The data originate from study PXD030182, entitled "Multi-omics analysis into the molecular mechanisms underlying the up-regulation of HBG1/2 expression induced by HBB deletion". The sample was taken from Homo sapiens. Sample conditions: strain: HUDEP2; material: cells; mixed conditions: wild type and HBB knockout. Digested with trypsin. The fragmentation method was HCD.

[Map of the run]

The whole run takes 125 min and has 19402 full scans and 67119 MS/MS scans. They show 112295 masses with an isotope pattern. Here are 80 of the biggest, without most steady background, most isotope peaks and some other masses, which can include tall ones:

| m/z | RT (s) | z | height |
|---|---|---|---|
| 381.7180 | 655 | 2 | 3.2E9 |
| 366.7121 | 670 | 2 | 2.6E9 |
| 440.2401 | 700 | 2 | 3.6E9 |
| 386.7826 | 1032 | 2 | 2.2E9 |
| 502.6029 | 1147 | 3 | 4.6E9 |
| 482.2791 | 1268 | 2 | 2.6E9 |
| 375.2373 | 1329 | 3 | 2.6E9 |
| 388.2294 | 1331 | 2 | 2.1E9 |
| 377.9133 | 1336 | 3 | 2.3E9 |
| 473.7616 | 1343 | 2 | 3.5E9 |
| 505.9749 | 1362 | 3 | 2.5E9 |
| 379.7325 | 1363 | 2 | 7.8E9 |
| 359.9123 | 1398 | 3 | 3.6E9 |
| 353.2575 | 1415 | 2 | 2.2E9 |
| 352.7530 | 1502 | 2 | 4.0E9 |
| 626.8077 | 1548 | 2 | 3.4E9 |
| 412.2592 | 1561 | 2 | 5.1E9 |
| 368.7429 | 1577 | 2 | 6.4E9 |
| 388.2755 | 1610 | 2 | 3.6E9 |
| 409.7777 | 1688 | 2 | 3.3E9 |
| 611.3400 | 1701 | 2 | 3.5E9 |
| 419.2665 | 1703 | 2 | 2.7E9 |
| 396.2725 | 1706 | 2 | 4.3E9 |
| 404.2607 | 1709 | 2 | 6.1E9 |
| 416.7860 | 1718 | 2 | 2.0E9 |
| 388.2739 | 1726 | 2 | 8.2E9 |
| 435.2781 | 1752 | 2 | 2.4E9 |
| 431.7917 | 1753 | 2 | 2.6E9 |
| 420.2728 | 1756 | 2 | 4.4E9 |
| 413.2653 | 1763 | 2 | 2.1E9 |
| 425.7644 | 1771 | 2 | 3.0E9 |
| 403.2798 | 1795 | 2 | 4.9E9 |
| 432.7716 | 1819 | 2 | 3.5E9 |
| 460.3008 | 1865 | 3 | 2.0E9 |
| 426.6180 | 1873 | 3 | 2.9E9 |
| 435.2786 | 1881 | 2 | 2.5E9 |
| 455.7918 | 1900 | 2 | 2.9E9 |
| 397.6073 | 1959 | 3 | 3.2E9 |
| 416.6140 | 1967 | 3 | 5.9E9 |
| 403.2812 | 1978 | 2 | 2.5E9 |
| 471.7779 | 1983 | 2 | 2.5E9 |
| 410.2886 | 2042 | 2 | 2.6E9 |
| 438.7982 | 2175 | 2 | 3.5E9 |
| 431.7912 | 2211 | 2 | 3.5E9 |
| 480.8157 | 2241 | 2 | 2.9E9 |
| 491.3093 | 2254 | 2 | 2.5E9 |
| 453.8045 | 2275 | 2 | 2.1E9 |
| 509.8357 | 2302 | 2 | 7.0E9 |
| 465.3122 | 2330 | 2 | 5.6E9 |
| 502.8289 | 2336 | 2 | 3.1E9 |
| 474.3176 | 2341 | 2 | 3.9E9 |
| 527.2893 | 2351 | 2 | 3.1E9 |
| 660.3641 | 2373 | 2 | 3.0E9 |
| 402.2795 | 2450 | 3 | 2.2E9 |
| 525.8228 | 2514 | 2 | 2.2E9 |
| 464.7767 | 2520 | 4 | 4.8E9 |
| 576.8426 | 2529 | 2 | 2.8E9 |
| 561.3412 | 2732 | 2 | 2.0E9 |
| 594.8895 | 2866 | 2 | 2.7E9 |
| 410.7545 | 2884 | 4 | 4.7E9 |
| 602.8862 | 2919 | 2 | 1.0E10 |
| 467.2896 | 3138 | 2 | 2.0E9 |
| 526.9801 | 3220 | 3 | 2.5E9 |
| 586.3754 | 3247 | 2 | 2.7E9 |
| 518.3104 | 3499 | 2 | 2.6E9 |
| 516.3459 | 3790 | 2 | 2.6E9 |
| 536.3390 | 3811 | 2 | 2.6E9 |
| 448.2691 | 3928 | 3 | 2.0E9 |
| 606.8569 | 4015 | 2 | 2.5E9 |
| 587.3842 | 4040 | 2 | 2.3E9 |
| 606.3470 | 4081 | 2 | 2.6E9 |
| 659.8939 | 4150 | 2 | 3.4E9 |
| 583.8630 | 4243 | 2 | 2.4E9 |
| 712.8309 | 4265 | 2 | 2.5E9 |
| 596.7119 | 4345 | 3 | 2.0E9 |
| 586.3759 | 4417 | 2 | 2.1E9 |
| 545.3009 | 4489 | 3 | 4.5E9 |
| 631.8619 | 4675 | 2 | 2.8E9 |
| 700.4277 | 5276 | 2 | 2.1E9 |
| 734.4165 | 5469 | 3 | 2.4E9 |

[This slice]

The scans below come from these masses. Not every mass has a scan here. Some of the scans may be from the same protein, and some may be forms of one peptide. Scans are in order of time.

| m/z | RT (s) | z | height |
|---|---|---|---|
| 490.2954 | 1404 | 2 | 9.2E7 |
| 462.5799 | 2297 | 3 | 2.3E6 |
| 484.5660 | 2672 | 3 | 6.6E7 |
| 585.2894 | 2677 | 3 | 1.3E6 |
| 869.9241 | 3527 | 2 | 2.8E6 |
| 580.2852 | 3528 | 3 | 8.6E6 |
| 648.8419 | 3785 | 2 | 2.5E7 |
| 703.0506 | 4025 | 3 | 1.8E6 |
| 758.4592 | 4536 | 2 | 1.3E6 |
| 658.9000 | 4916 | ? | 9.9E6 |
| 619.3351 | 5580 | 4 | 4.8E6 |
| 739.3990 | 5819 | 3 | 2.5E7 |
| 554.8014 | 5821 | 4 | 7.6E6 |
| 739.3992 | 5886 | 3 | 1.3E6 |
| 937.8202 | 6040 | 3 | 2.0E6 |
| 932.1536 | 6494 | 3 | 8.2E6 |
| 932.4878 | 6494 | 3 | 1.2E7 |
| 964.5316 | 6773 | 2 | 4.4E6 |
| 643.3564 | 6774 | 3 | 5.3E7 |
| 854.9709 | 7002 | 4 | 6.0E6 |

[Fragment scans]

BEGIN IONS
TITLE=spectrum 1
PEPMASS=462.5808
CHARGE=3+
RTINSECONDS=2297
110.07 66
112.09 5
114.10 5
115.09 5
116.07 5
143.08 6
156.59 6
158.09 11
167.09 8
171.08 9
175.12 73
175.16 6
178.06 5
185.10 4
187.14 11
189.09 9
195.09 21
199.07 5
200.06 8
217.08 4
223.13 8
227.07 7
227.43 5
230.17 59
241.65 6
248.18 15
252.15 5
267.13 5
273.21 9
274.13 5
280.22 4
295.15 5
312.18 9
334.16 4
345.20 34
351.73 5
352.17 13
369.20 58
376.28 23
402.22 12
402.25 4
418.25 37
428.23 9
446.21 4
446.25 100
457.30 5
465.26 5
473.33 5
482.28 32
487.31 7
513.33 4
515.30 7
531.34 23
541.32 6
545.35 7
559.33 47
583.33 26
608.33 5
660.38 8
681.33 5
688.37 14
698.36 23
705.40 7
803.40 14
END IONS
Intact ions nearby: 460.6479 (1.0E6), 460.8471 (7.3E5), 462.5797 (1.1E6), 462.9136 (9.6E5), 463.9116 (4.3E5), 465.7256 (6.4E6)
Ion assignments:
  175.12 y1 +R
  312.18 y2 +H
  156.59 y2++
  369.20 y3 +G
  185.10 y3++
  482.28 y4 +I
  241.65 y4++
  583.33 y5 +T
  698.36 y6 +N[+0.9840]
  345.20 b1 +[+229.1629]-D
  446.25 b2 +T
  559.33 b3 +L
  688.37 b4 +E
  803.40 b5 +N[+0.9840]
  158.09 y1-NH3
  295.15 y2-NH3
  352.17 y3-NH3
  465.26 y4-NH3
  681.33 y6-NH3
  428.23 b2-H2O
  541.32 b3-H2O
  418.25 a2
  531.34 a3
  660.38 a4
  167.09 int(GH-CO)
  189.09 int(N[+0.9840]T-CO)
  195.09 int(GH)
  199.07 int(N[+0.9840]T-H2O)
  217.08 int(N[+0.9840]T)
  110.07 imm(H)
  112.09 imm(R-NH3)
  230.17 cleaved tag
Call: [+229.1629]-DTLEN[+0.9840]TIGHR
Assignment confidence: 0.99

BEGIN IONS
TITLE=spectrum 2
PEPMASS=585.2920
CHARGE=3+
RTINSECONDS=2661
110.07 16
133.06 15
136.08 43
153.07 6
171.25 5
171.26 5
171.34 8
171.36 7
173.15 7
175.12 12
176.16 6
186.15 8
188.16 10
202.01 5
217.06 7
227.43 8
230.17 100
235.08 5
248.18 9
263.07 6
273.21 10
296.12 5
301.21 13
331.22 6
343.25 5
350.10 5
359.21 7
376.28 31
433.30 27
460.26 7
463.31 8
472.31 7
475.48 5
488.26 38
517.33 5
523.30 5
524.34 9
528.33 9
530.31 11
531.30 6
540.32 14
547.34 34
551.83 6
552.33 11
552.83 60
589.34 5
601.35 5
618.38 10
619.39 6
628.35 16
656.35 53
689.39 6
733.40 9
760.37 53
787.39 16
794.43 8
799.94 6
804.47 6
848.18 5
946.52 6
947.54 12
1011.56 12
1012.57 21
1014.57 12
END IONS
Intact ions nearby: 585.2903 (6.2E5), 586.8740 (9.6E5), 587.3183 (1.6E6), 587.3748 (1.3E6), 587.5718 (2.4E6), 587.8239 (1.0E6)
Ion assignments:
  376.28 y1 +K[+229.1629]
  433.30 y2 +G
  547.34 y3 +N
  618.38 y4 +A
  733.40 y5 +D
  359.21 b1 +[+229.1629]-E
  488.26 b2 +E
  656.35 b4 +PA
  787.39 b5 +M
  530.31 y3-NH3
  601.35 y4-NH3
  331.22 a1
  460.26 a2
  628.35 a4
  350.10 int(SM[+15.9949]D)
  230.17 cleaved tag
Call: [+229.1629]-EEPAMSM[+15.9949]DANGK[+229.1629]
Assignment confidence: 0.98

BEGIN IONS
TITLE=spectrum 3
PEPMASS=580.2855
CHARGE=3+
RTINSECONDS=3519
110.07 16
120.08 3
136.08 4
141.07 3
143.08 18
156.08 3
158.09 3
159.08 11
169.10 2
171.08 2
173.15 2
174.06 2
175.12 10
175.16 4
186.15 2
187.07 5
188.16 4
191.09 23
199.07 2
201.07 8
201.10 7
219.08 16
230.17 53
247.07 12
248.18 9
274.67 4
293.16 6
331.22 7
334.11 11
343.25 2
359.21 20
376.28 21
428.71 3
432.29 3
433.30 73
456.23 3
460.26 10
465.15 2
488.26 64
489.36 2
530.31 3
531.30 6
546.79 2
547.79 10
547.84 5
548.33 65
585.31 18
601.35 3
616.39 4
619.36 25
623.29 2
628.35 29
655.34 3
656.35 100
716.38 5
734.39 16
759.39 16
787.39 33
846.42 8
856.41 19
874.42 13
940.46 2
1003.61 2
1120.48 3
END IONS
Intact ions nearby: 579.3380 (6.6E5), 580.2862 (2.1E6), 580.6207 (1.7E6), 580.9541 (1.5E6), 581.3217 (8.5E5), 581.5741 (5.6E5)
Relative to scan 2, the neutral mass is about 15.02 Da lighter. The peaks in common include scan 2's b1, b2, b4, b5, y1 and y2.
Ion assignments:
  376.28 y1 +K[+229.1629]
  433.30 y2 +G
  548.33 y3 +N[+0.9840]
  274.67 y3++
  619.36 y4 +A
  734.39 y5 +D
  359.21 b1 +[+229.1629]-E
  488.26 b2 +E
  585.31 b3 +P
  656.35 b4 +A
  787.39 b5 +M
  874.42 b6 +S
  1120.48 b8 +MD
  530.31 y3-H2O
  531.30 y3-NH3
  601.35 y4-H2O
  716.38 y5-H2O
  856.41 b6-H2O
  331.22 a1
  460.26 a2
  628.35 a4
  759.39 a5
  846.42 a6
  159.08 int(DA-CO)
  169.10 int(PA)
  187.07 int(DA)
  191.09 int(MS-CO)
  201.07 int(MS-H2O)
  219.08 int(MS)
  247.07 int(MD)
  334.11 int(SMD)
  465.15 int(MSMD)
  230.17 cleaved tag
Call: [+229.1629]-EEPAMSMDAN[+0.9840]GK[+229.1629]
Assignment confidence: 0.99

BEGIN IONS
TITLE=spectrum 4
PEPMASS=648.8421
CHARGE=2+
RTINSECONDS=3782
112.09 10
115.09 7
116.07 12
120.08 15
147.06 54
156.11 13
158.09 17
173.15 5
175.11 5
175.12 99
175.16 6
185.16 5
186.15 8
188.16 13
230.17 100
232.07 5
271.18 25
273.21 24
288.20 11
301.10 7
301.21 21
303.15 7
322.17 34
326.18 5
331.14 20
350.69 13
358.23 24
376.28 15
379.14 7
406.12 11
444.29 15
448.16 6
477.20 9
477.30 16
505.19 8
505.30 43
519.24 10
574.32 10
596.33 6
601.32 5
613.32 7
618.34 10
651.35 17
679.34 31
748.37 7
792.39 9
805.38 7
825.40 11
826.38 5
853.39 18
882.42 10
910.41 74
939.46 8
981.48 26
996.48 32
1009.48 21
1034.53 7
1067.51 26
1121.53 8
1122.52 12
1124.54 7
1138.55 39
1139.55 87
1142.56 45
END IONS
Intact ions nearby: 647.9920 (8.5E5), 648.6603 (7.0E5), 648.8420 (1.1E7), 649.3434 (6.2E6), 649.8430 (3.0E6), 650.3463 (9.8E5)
Ion assignments:
  175.12 y1 +R
  288.20 y2 +I
  444.29 y4 +GV
  618.34 y5 +C[+71.0371]
  792.39 y6 +C[+71.0371]
  939.46 y7 +F
  996.48 y8 +G
  301.21 b1 +[+229.1629]-A
  358.23 b2 +G
  505.30 b3 +F
  679.34 b4 +C[+71.0371]
  853.39 b5 +C[+71.0371]
  910.41 b6 +G
  1009.48 b7 +V
  158.09 y1-NH3
  271.18 y2-NH3
  601.32 y5-NH3
  273.21 a1
  477.30 a3
  651.35 a4
  825.40 a5
  882.42 a6
  981.48 a7
  232.07 int(C[+71.0371]G)
  331.14 int(C[+71.0371]GV)
  379.14 int(GFC[+71.0371])
  406.12 int(C[+71.0371]C[+71.0371]G)
  505.19 int(C[+71.0371]C[+71.0371]GV)
  112.09 imm(R-NH3)
  120.08 imm(F)
  230.17 cleaved tag
Call: [+229.1629]-AGFC[+71.0371]C[+71.0371]GVIR
Assignment confidence: 0.90

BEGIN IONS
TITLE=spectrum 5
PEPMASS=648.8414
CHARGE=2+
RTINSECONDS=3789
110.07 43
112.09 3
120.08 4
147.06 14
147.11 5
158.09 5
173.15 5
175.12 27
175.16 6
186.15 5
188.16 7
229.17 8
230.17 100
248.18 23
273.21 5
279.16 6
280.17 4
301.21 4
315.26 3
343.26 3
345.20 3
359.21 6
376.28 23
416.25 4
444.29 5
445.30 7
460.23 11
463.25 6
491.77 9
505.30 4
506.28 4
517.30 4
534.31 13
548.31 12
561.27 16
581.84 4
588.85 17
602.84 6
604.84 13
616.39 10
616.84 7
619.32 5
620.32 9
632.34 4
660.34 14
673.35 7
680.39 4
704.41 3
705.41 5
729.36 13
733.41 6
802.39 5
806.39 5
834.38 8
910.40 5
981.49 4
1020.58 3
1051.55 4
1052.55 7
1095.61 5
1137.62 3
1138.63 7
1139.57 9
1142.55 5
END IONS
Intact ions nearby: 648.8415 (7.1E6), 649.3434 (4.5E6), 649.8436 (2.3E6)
Same precursor as scan 4 and at about the same time. The peaks in common include scan 4's b1, b3, b6, y1 and y4.
Ion assignments:
  175.12 y1 +R
  444.29 y4 +GVI
  301.21 b1 +[+229.1629]-A
  505.30 b3 +GF
  910.40 b6 +C[+71.0371]C[+71.0371]G
  158.09 y1-NH3
  273.21 a1
  112.09 imm(R-NH3)
  120.08 imm(F)
  230.17 cleaved tag
Call: [+229.1629]-AGFC[+71.0371]C[+71.0371]GVIR
Assignment confidence: 0.90

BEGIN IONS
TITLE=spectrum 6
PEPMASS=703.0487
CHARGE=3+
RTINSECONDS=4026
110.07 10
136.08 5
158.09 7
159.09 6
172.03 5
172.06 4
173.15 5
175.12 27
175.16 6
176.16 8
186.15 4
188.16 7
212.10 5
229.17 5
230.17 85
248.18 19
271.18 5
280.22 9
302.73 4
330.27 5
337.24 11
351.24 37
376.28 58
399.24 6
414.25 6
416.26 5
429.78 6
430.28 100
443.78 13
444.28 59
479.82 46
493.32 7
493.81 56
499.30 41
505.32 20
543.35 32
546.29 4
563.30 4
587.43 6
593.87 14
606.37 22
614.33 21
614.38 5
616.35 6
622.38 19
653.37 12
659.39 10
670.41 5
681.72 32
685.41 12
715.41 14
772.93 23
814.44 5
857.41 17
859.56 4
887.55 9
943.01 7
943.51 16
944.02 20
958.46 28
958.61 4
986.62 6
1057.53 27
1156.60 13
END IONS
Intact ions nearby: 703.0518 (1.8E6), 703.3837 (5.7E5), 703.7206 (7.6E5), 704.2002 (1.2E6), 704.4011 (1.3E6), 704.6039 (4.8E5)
Ion assignments:
  175.12 y1 +R
  416.26 y3 +QI
  563.30 y4 +M[+15.9949]
  587.43 b1 +[+229.1629]-K[+229.1629]
  351.24 b2++ +N
  887.55 b3 +W
  444.28 b3++
  986.62 b4 +V
  493.81 b4++
  543.35 b5++ +V
  593.87 b6++ +T
  622.38 b7++ +G
  715.41 b9++ +AD
  772.93 b10++ +D
  158.09 y1-NH3
  271.18 y2-NH3
  399.24 y3-NH3
  499.30 y4-CH4SO
  614.33 y5-CH4SO
  857.41 y8-CH4SO
  958.46 y9-CH4SO
  1057.53 y10-CH4SO
  1156.60 y11-CH4SO
  859.56 a3
  681.72 parent-CH4SO+++
  159.09 imm(W)
  230.17 cleaved tag
Call: [+229.1629]-K[+229.1629]NWVVTGADDM[+15.9949]QIR
Assignment confidence: 0.99

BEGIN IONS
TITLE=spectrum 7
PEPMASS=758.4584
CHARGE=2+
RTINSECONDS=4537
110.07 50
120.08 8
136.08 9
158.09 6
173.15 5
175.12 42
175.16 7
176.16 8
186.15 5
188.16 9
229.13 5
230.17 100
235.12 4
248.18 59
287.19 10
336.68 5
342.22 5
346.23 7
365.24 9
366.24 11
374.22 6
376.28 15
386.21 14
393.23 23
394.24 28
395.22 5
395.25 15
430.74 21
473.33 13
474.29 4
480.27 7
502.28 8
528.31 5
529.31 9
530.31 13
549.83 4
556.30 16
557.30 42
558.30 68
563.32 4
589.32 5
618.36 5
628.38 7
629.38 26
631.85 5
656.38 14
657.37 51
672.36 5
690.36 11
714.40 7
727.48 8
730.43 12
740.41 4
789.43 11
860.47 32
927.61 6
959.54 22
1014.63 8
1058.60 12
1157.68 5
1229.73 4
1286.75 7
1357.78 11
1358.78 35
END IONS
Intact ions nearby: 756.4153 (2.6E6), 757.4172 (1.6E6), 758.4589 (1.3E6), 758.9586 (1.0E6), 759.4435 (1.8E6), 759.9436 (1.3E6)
Ion assignments:
  175.12 y1 +R
  727.48 y7
  927.61 y9 +TV
  1014.63 y10 +S
  1229.73 y12 +SQ
  287.19 b1 +[+229.1629]-G
  374.22 b2 +S
  502.28 b3 +Q
  589.32 b4 +S
  690.36 b5 +T
  789.43 b6 +V
  860.47 b7 +A
  959.54 b8 +V
  1058.60 b9 +V
  1157.68 b10 +V
  158.09 y1-NH3
  229.13 y2-NH3
  342.22 y3-NH3
  672.36 b5-H2O
  346.23 a2
  474.29 a3
  230.17 cleaved tag
Call: [+229.1629]-GSQSTVAVVVLAR
Assignment confidence: 0.99

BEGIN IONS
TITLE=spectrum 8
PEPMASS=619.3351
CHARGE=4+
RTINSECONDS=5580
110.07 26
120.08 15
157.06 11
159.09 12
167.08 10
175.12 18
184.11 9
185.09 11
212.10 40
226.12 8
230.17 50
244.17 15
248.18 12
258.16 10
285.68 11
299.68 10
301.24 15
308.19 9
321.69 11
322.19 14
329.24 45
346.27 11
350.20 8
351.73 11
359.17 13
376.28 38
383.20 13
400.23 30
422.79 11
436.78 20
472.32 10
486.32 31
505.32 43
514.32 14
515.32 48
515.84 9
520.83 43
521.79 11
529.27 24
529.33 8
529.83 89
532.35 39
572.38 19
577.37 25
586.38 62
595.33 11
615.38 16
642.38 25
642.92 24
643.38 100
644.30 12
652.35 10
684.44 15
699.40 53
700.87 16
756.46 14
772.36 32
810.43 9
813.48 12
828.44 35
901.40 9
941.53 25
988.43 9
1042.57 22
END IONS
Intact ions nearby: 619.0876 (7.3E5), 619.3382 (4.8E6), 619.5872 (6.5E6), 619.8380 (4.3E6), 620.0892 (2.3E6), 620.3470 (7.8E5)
Ion assignments:
  376.28 y1 +K[+229.1629]
  505.32 y2 +E
  642.38 y3 +H
  321.69 y3++
  699.40 y4 +G
  350.20 y4++
  828.44 y5 +E
  941.53 y6 +L
  1042.57 y7 +T
  521.79 y7++
  595.33 y8++ +F
  652.35 y9++ +N
  700.87 y10++ +P
  329.24 b1 +[+229.1629]-V
  515.32 b2 +W
  643.38 b3 +Q
  756.46 b4 +L
  813.48 b5 +G
  810.43 y5-H2O
  301.24 a1
  615.38 a3
  167.08 int(SP-H2O)
  184.11 int(PN-CO)
  185.09 int(SP)
  212.10 int(PN)
  359.17 int(PNF)
  110.07 imm(H)
  120.08 imm(F)
  159.09 imm(W)
  230.17 cleaved tag
Call: [+229.1629]-VWQLGSSSPNFTLEGHEK[+229.1629]
Assignment confidence: 0.99

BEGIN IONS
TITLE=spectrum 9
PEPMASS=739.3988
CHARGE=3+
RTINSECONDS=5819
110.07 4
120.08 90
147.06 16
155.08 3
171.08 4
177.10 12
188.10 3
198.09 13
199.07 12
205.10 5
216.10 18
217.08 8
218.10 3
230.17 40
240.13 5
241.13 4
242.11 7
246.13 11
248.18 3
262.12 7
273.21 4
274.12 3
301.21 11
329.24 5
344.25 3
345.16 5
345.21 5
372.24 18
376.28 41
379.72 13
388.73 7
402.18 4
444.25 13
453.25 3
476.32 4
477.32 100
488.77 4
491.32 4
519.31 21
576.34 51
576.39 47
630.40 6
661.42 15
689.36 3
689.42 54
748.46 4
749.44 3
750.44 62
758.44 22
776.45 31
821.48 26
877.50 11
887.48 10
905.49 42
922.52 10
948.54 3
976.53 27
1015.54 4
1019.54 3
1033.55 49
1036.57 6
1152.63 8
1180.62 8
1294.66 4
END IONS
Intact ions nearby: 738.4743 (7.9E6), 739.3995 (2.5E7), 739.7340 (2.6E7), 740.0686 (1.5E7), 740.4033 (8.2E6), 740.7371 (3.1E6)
Ion assignments:
  376.28 y1 +K[+229.1629]
  477.32 y2 +T
  576.39 y3 +V
  750.44 y4 +C[+71.0371]
  821.48 y5 +A
  922.52 y6 +T
  1036.57 y7 +N
  301.21 b1 +[+229.1629]-A
  372.24 b2 +A
  519.31 b3 +F
  576.34 b4 +G
  689.42 b5 +L
  776.45 b6 +S
  905.49 b7 +E
  976.53 b8 +A
  1033.55 b9 +G
  1180.62 b10 +F
  1294.66 b11 +N
  453.25 y6-NH3++
  1019.54 y7-NH3
  758.44 b6-H2O
  887.48 b7-H2O
  1015.54 b9-H2O
  273.21 a1
  344.25 a2
  491.32 a3
  661.42 a5
  748.46 a6
  877.50 a7
  948.54 a8
  1152.63 a10
  177.10 int(FG-CO)
  188.10 int(NT-CO)
  198.09 int(NT-H2O)
  199.07 int(SE-H2O)
  205.10 int(FG)
  216.10 int(NT)
  217.08 int(SE)
  246.13 int(C[+71.0371]V-CO)
  262.12 int(FN)
  274.12 int(C[+71.0371]V)
  345.16 int(AC[+71.0371]V)
  120.08 imm(F)
  230.17 cleaved tag
Call: [+229.1629]-AAFGLSEAGFNTAC[+71.0371]VTK[+229.1629]
Assignment confidence: 0.90

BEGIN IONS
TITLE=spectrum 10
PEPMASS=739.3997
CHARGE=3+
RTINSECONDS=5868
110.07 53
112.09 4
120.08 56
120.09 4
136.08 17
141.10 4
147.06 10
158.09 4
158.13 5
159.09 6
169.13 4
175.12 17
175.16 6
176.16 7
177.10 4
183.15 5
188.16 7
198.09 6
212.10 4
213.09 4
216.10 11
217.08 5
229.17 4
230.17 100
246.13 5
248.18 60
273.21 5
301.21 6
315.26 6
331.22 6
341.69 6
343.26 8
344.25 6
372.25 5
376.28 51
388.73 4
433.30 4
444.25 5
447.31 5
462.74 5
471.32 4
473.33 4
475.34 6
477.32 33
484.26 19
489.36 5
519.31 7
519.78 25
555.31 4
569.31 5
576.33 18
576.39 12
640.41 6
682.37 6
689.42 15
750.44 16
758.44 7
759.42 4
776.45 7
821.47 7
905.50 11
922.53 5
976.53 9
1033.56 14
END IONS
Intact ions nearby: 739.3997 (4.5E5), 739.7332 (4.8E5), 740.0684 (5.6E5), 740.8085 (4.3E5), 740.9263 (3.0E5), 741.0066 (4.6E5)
The same precursor as scan 9. Recurring here: scan 9's b8, b9, y1, y2, y3, y4, y5 and y6.
Ion assignments:
  376.28 y1 +K[+229.1629]
  477.32 y2 +T
  576.39 y3 +V
  750.44 y4 +C[+71.0371]
  821.47 y5 +A
  922.53 y6 +T
  301.21 b1 +[+229.1629]-A
  372.25 b2 +A
  519.31 b3 +F
  576.33 b4 +G
  689.42 b5 +L
  776.45 b6 +S
  905.50 b7 +E
  976.53 b8 +A
  1033.56 b9 +G
  758.44 b6-H2O
  273.21 a1
  344.25 a2
  120.08 imm(F)
  230.17 cleaved tag
Call: [+229.1629]-AAFGLSEAGFNTAC[+71.0371]VTK[+229.1629]
Assignment confidence: 0.90

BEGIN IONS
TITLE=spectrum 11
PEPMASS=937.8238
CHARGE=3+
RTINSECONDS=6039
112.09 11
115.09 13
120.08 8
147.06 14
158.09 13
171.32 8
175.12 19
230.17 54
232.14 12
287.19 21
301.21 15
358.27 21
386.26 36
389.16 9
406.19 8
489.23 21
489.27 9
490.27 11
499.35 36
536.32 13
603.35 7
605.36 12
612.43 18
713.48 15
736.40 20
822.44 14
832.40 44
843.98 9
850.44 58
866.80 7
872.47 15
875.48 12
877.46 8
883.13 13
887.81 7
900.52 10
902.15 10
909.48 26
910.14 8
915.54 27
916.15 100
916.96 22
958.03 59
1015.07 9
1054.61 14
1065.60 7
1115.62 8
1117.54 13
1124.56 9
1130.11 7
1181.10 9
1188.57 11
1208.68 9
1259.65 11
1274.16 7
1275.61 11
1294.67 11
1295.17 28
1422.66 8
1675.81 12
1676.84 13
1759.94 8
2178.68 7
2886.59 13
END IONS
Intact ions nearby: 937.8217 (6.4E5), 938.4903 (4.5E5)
Ion assignments:
  175.12 y1 +R
  232.14 y2 +G
  406.19 y3 +C[+71.0371]
  287.19 b1 +[+229.1629]-G
  386.26 b2 +V
  499.35 b3 +I
  612.43 b4 +L
  713.48 b5 +T
  915.54 b7 +SD
  536.32 b8++ +R
  843.98 b15++
  900.52 b16++ +L
  958.03 b17++ +D
  158.09 y1-NH3
  389.16 y3-NH3
  489.23 y4-CH4SO
  832.40 y7-CH4SO
  1117.54 y10-CH4SO
  1188.57 y11-CH4SO
  1675.81 y16-CH4SO
  1054.61 b8-NH3
  1208.68 b10-NH3
  358.27 a2
  916.15 parent-CH4SO+++
  112.09 imm(R-NH3)
  120.08 imm(F)
  230.17 cleaved tag
Call: [+229.1629]-GVILTSDRPGVFSAGLDLTEM[+15.9949]C[+71.0371]GR picked at isotope +1
Assignment confidence: 0.90

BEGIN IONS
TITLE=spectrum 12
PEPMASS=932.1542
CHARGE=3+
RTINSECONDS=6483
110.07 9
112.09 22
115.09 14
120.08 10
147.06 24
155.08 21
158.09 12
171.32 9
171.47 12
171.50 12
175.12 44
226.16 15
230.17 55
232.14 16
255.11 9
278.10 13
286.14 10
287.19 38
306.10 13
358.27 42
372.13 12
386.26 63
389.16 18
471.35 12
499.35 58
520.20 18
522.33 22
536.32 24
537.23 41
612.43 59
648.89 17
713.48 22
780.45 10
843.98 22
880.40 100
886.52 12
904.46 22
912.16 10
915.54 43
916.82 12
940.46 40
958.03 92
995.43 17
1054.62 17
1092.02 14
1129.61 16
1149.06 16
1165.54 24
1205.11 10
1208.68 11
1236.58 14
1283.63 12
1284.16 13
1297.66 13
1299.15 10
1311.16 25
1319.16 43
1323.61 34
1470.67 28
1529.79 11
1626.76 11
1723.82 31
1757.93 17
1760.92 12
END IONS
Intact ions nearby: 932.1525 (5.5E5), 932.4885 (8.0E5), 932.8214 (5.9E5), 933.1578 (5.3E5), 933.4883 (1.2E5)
Ion assignments:
  175.12 y1 +R
  232.14 y2 +G
  537.23 y4 +MC[+71.0371]
  880.40 y7 +LTE
  995.43 y8 +D
  1165.54 y10 +GL
  1236.58 y11 +A
  1323.61 y12 +S
  1470.67 y13 +F
  1626.76 y15 +GV
  1723.82 y16 +P
  940.46 y17++ +R
  1092.02 y20++ +TSD
  1205.11 y22++ +IL
  287.19 b1 +[+229.1629]-G
  386.26 b2 +V
  499.35 b3 +I
  612.43 b4 +L
  713.48 b5 +T
  915.54 b7 +SD
  536.32 b8++ +R
  843.98 b15++
  958.03 b17++ +LD
  1129.61 b20++ +LTE
  158.09 y1-NH3
  389.16 y3-NH3
  520.20 y4-NH3
  1054.62 b8-NH3
  1208.68 b10-NH3
  358.27 a2
  471.35 a3
  155.08 int(PG)
  278.10 int(MC[+71.0371]-CO)
  286.14 int(GLD)
  306.10 int(MC[+71.0371])
  112.09 imm(R-NH3)
  120.08 imm(F)
  230.17 cleaved tag
Call: [+229.1629]-GVILTSDRPGVFSAGLDLTEMC[+71.0371]GR
Assignment confidence: 0.90

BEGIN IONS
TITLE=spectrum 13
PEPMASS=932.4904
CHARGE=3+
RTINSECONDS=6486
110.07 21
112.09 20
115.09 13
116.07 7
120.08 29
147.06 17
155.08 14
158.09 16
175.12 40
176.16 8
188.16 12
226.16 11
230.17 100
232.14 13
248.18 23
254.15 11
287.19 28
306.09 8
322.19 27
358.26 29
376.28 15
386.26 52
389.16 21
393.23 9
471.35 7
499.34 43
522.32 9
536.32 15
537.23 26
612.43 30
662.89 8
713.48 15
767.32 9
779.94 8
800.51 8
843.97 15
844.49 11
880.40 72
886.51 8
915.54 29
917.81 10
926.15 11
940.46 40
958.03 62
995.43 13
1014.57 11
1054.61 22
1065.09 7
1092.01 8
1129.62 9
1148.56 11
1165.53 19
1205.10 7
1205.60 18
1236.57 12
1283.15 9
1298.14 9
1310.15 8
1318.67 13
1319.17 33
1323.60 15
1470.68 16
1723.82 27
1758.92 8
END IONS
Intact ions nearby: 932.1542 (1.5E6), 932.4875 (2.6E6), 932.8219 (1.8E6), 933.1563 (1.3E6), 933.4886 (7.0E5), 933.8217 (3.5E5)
Ion assignments:
  175.12 y1 +R
  232.14 y2 +G
  537.23 y4 +MC[+71.0371]
  767.32 y6 +TE
  880.40 y7 +L
  995.43 y8 +D
  1165.53 y10 +GL
  1236.57 y11 +A
  1323.60 y12 +S
  1470.68 y13 +F
  1723.82 y16 +PGV
  940.46 y17++ +R
  1092.01 y20++ +TSD
  1148.56 y21++ +L
  1205.10 y22++ +I
  287.19 b1 +[+229.1629]-G
  386.26 b2 +V
  499.34 b3 +I
  612.43 b4 +L
  713.48 b5 +T
  800.51 b6 +S
  915.54 b7 +D
  536.32 b8++ +R
  662.89 b11++ +PGV
  779.94 b13++ +FS
  843.97 b15++ +AG
  958.03 b17++ +LD
  1014.57 b18++ +L
  1065.09 b19++ +T
  1129.62 b20++ +E
  158.09 y1-NH3
  389.16 y3-NH3
  1054.61 b8-NH3
  358.26 a2
  471.35 a3
  926.15 parent-H2O+++
  155.08 int(PG)
  254.15 int(PGV)
  306.09 int(MC[+71.0371])
  112.09 imm(R-NH3)
  120.08 imm(F)
  230.17 cleaved tag
  1205.60 y22++ iso1
Call: [+229.1629]-GVILTSDRPGVFSAGLDLTEMC[+71.0371]GR picked at isotope +1
Assignment confidence: 0.90

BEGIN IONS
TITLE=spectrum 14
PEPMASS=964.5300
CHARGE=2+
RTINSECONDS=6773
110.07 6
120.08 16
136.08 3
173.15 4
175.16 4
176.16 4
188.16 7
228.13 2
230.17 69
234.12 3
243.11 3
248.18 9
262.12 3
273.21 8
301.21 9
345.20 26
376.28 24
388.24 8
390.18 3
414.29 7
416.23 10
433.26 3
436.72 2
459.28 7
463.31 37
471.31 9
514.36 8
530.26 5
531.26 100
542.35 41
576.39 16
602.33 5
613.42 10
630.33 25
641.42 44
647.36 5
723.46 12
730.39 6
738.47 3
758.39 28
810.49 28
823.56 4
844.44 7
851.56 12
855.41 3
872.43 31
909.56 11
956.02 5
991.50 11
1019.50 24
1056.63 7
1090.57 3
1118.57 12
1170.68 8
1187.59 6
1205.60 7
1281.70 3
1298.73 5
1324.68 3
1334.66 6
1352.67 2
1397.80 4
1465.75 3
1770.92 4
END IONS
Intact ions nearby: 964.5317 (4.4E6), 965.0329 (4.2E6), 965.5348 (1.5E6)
Ion assignments:
  376.28 y1 +K[+229.1629]
  463.31 y2 +S
  576.39 y3 +I
  723.46 y4 +F
  810.49 y5 +S
  909.56 y6 +V
  1056.63 y7 +F
  1170.68 y8 +N
  1298.73 y9 +Q
  1397.80 y10 +V
  345.20 b1 +[+229.1629]-D
  416.23 b2 +A
  531.26 b3 +D
  630.33 b4 +V
  758.39 b5 +Q
  872.43 b6 +N
  1019.50 b7 +F
  1118.57 b8 +V
  1205.60 b9 +S
  1352.67 b10 +F
  1465.75 b11 +I
  1281.70 y9-NH3
  855.41 b6-NH3
  1187.59 b9-H2O
  1334.66 b10-H2O
  388.24 a2
  602.33 a4
  730.39 a5
  844.44 a6
  991.50 a7
  1090.57 a8
  1324.68 a10
  956.02 parent-NH3++
  228.13 int(VQ)
  234.12 int(NF-CO)
  243.11 int(QN)
  262.12 int(NF)
  390.18 int(QNF)
  120.08 imm(F)
  230.17 cleaved tag
Call: [+229.1629]-DADVQNFVSFISK[+229.1629]
Assignment confidence: 0.99

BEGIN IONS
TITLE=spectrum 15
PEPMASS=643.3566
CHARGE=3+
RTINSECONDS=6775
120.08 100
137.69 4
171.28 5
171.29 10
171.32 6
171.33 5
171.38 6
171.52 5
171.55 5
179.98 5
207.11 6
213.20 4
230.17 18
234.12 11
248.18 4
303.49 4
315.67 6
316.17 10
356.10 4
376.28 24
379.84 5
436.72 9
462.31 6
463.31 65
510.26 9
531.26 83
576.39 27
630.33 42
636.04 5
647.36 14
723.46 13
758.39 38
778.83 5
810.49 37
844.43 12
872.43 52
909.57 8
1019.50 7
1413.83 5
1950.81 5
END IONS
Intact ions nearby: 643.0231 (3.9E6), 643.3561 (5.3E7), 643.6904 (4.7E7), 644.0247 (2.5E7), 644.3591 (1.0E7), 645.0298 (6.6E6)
The same neutral mass as scan 14, in a different charge state and at about the same time. The peaks in common include that scan's b6, b7, y1, y2, y3, y4, y5 and y6.
Ion assignments:
  376.28 y1 +K[+229.1629]
  463.31 y2 +S
  576.39 y3 +I
  723.46 y4 +F
  810.49 y5 +S
  909.57 y6 +V
  531.26 b3 +[+229.1629]-DAD
  630.33 b4 +V
  758.39 b5 +Q
  872.43 b6 +N
  1019.50 b7 +F
  844.43 a6
  120.08 imm(F)
  230.17 cleaved tag
Call: [+229.1629]-DADVQNFVSFISK[+229.1629]
Assignment confidence: 0.99

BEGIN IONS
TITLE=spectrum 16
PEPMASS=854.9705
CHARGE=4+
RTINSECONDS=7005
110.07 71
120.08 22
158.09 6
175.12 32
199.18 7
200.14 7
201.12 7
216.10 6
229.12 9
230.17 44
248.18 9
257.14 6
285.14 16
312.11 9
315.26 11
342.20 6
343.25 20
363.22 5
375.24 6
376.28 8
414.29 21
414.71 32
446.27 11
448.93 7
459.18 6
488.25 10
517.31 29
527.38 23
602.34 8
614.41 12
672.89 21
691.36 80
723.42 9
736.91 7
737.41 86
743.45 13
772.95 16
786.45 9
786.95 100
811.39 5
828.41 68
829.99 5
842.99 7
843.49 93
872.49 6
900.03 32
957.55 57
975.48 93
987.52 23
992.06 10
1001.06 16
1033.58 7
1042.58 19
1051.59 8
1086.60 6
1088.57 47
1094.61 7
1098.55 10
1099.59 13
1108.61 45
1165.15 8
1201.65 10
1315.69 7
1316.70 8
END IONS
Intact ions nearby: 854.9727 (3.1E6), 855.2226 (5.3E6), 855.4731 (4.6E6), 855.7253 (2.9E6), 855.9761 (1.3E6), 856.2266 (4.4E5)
Ion assignments:
  175.12 y1 +R
  375.24 y3 +TV
  446.27 y4 +A
  517.31 y5 +A
  691.36 y6 +C[+71.0371]
  828.41 y7 +H
  414.71 y7++
  975.48 y8 +F
  488.25 y8++
  1088.57 y9 +I
  1201.65 y10 +I
  1315.69 y11 +N
  343.25 b1 +[+229.1629]-L
  414.29 b2 +A
  527.38 b3 +L
  614.41 b4 +S
  743.45 b5 +E
  872.49 b6 +E
  987.52 b7 +D
  672.89 b8++ +K[+229.1629]
  737.41 b9++ +E
  786.95 b10++ +V
  843.49 b11++ +I
  900.03 b12++ +I
  957.55 b13++ +D
  1001.06 b14++ +S
  1051.59 b15++ +T
  1108.61 b16++ +N
  1165.15 b17++ +I
  158.09 y1-NH3
  811.39 y7-NH3
  992.06 b14-H2O++
  1042.58 b15-H2O++
  1099.59 b16-H2O++
  315.26 a1
  201.12 int(LS)
  216.10 int(TN)
  229.12 int(EV)
  257.14 int(FH-CO)
  285.14 int(FH)
  312.11 int(HC[+71.0371])
  342.20 int(EVI)
  459.18 int(FHC[+71.0371])
  602.34 int(EDK[+229.1629])
  110.07 imm(H)
  120.08 imm(F)
  230.17 cleaved tag
  1316.70 y11 iso1
Call: [+229.1629]-LALSEEDK[+229.1629]EVIIDSTNIIFHC[+71.0371]AATVR
Assignment confidence: 0.90

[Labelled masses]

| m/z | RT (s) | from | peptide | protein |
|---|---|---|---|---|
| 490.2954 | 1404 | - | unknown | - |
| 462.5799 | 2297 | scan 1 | [+229.1629]-DTLEN[+0.9840]TIGHR | ECI1 |
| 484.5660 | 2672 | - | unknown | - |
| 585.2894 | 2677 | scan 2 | [+229.1629]-EEPAMSM[+15.9949]DANGK[+229.1629] | COPB2 |
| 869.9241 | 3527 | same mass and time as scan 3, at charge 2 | [+229.1629]-EEPAMSMDAN[+0.9840]GK[+229.1629] | COPB2 |
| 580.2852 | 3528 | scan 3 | [+229.1629]-EEPAMSMDAN[+0.9840]GK[+229.1629] | COPB2 |
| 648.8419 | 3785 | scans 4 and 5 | [+229.1629]-AGFC[+71.0371]C[+71.0371]GVIR | LRWD1 |
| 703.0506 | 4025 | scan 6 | [+229.1629]-K[+229.1629]NWVVTGADDM[+15.9949]QIR | COPB2 |
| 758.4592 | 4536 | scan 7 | [+229.1629]-GSQSTVAVVVLAR | LRWD1 |
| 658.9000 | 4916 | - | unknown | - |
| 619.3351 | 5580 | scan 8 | [+229.1629]-VWQLGSSSPNFTLEGHEK[+229.1629] | COPB2 |
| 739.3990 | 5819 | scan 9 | [+229.1629]-AAFGLSEAGFNTAC[+71.0371]VTK[+229.1629] | SDHA |
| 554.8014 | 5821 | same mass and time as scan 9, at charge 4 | [+229.1629]-AAFGLSEAGFNTAC[+71.0371]VTK[+229.1629] | SDHA |
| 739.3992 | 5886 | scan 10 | [+229.1629]-AAFGLSEAGFNTAC[+71.0371]VTK[+229.1629] | SDHA |
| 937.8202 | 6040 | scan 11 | [+229.1629]-GVILTSDRPGVFSAGLDLTEM[+15.9949]C[+71.0371]GR picked at isotope +1 | ECI1 |
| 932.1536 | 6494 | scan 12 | [+229.1629]-GVILTSDRPGVFSAGLDLTEMC[+71.0371]GR | ECI1 |
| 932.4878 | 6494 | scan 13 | [+229.1629]-GVILTSDRPGVFSAGLDLTEMC[+71.0371]GR picked at isotope +1 | ECI1 |
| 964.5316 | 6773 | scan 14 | [+229.1629]-DADVQNFVSFISK[+229.1629] | ECI1 |
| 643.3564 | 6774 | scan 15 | [+229.1629]-DADVQNFVSFISK[+229.1629] | ECI1 |
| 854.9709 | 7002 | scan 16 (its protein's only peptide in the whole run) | [+229.1629]-LALSEEDK[+229.1629]EVIIDSTNIIFHC[+71.0371]AATVR | FAR1 (rests on one peptide) |

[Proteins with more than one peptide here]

- Scans 1, 11, 12, 13, 14 and 15: 3 peptides of Enoyl-CoA delta isomerase 1, mitochondrial (ECI1, P42126). These scans cover residues 93-116, 191-200 and 271-283 of its 302 residues.
- Scans 2, 3, 6 and 8: 3 peptides of Coatomer subunit beta' (COPB2, P35606). These scans cover residues 69-82, 169-186 and 302-313 of its 906 residues.
- Scans 4, 5 and 7: 2 peptides of Leucine-rich repeat and WD repeat-containing protein 1 (LRWD1, Q9UFC0). These scans cover residues 381-389 and 534-546 of its 647 residues.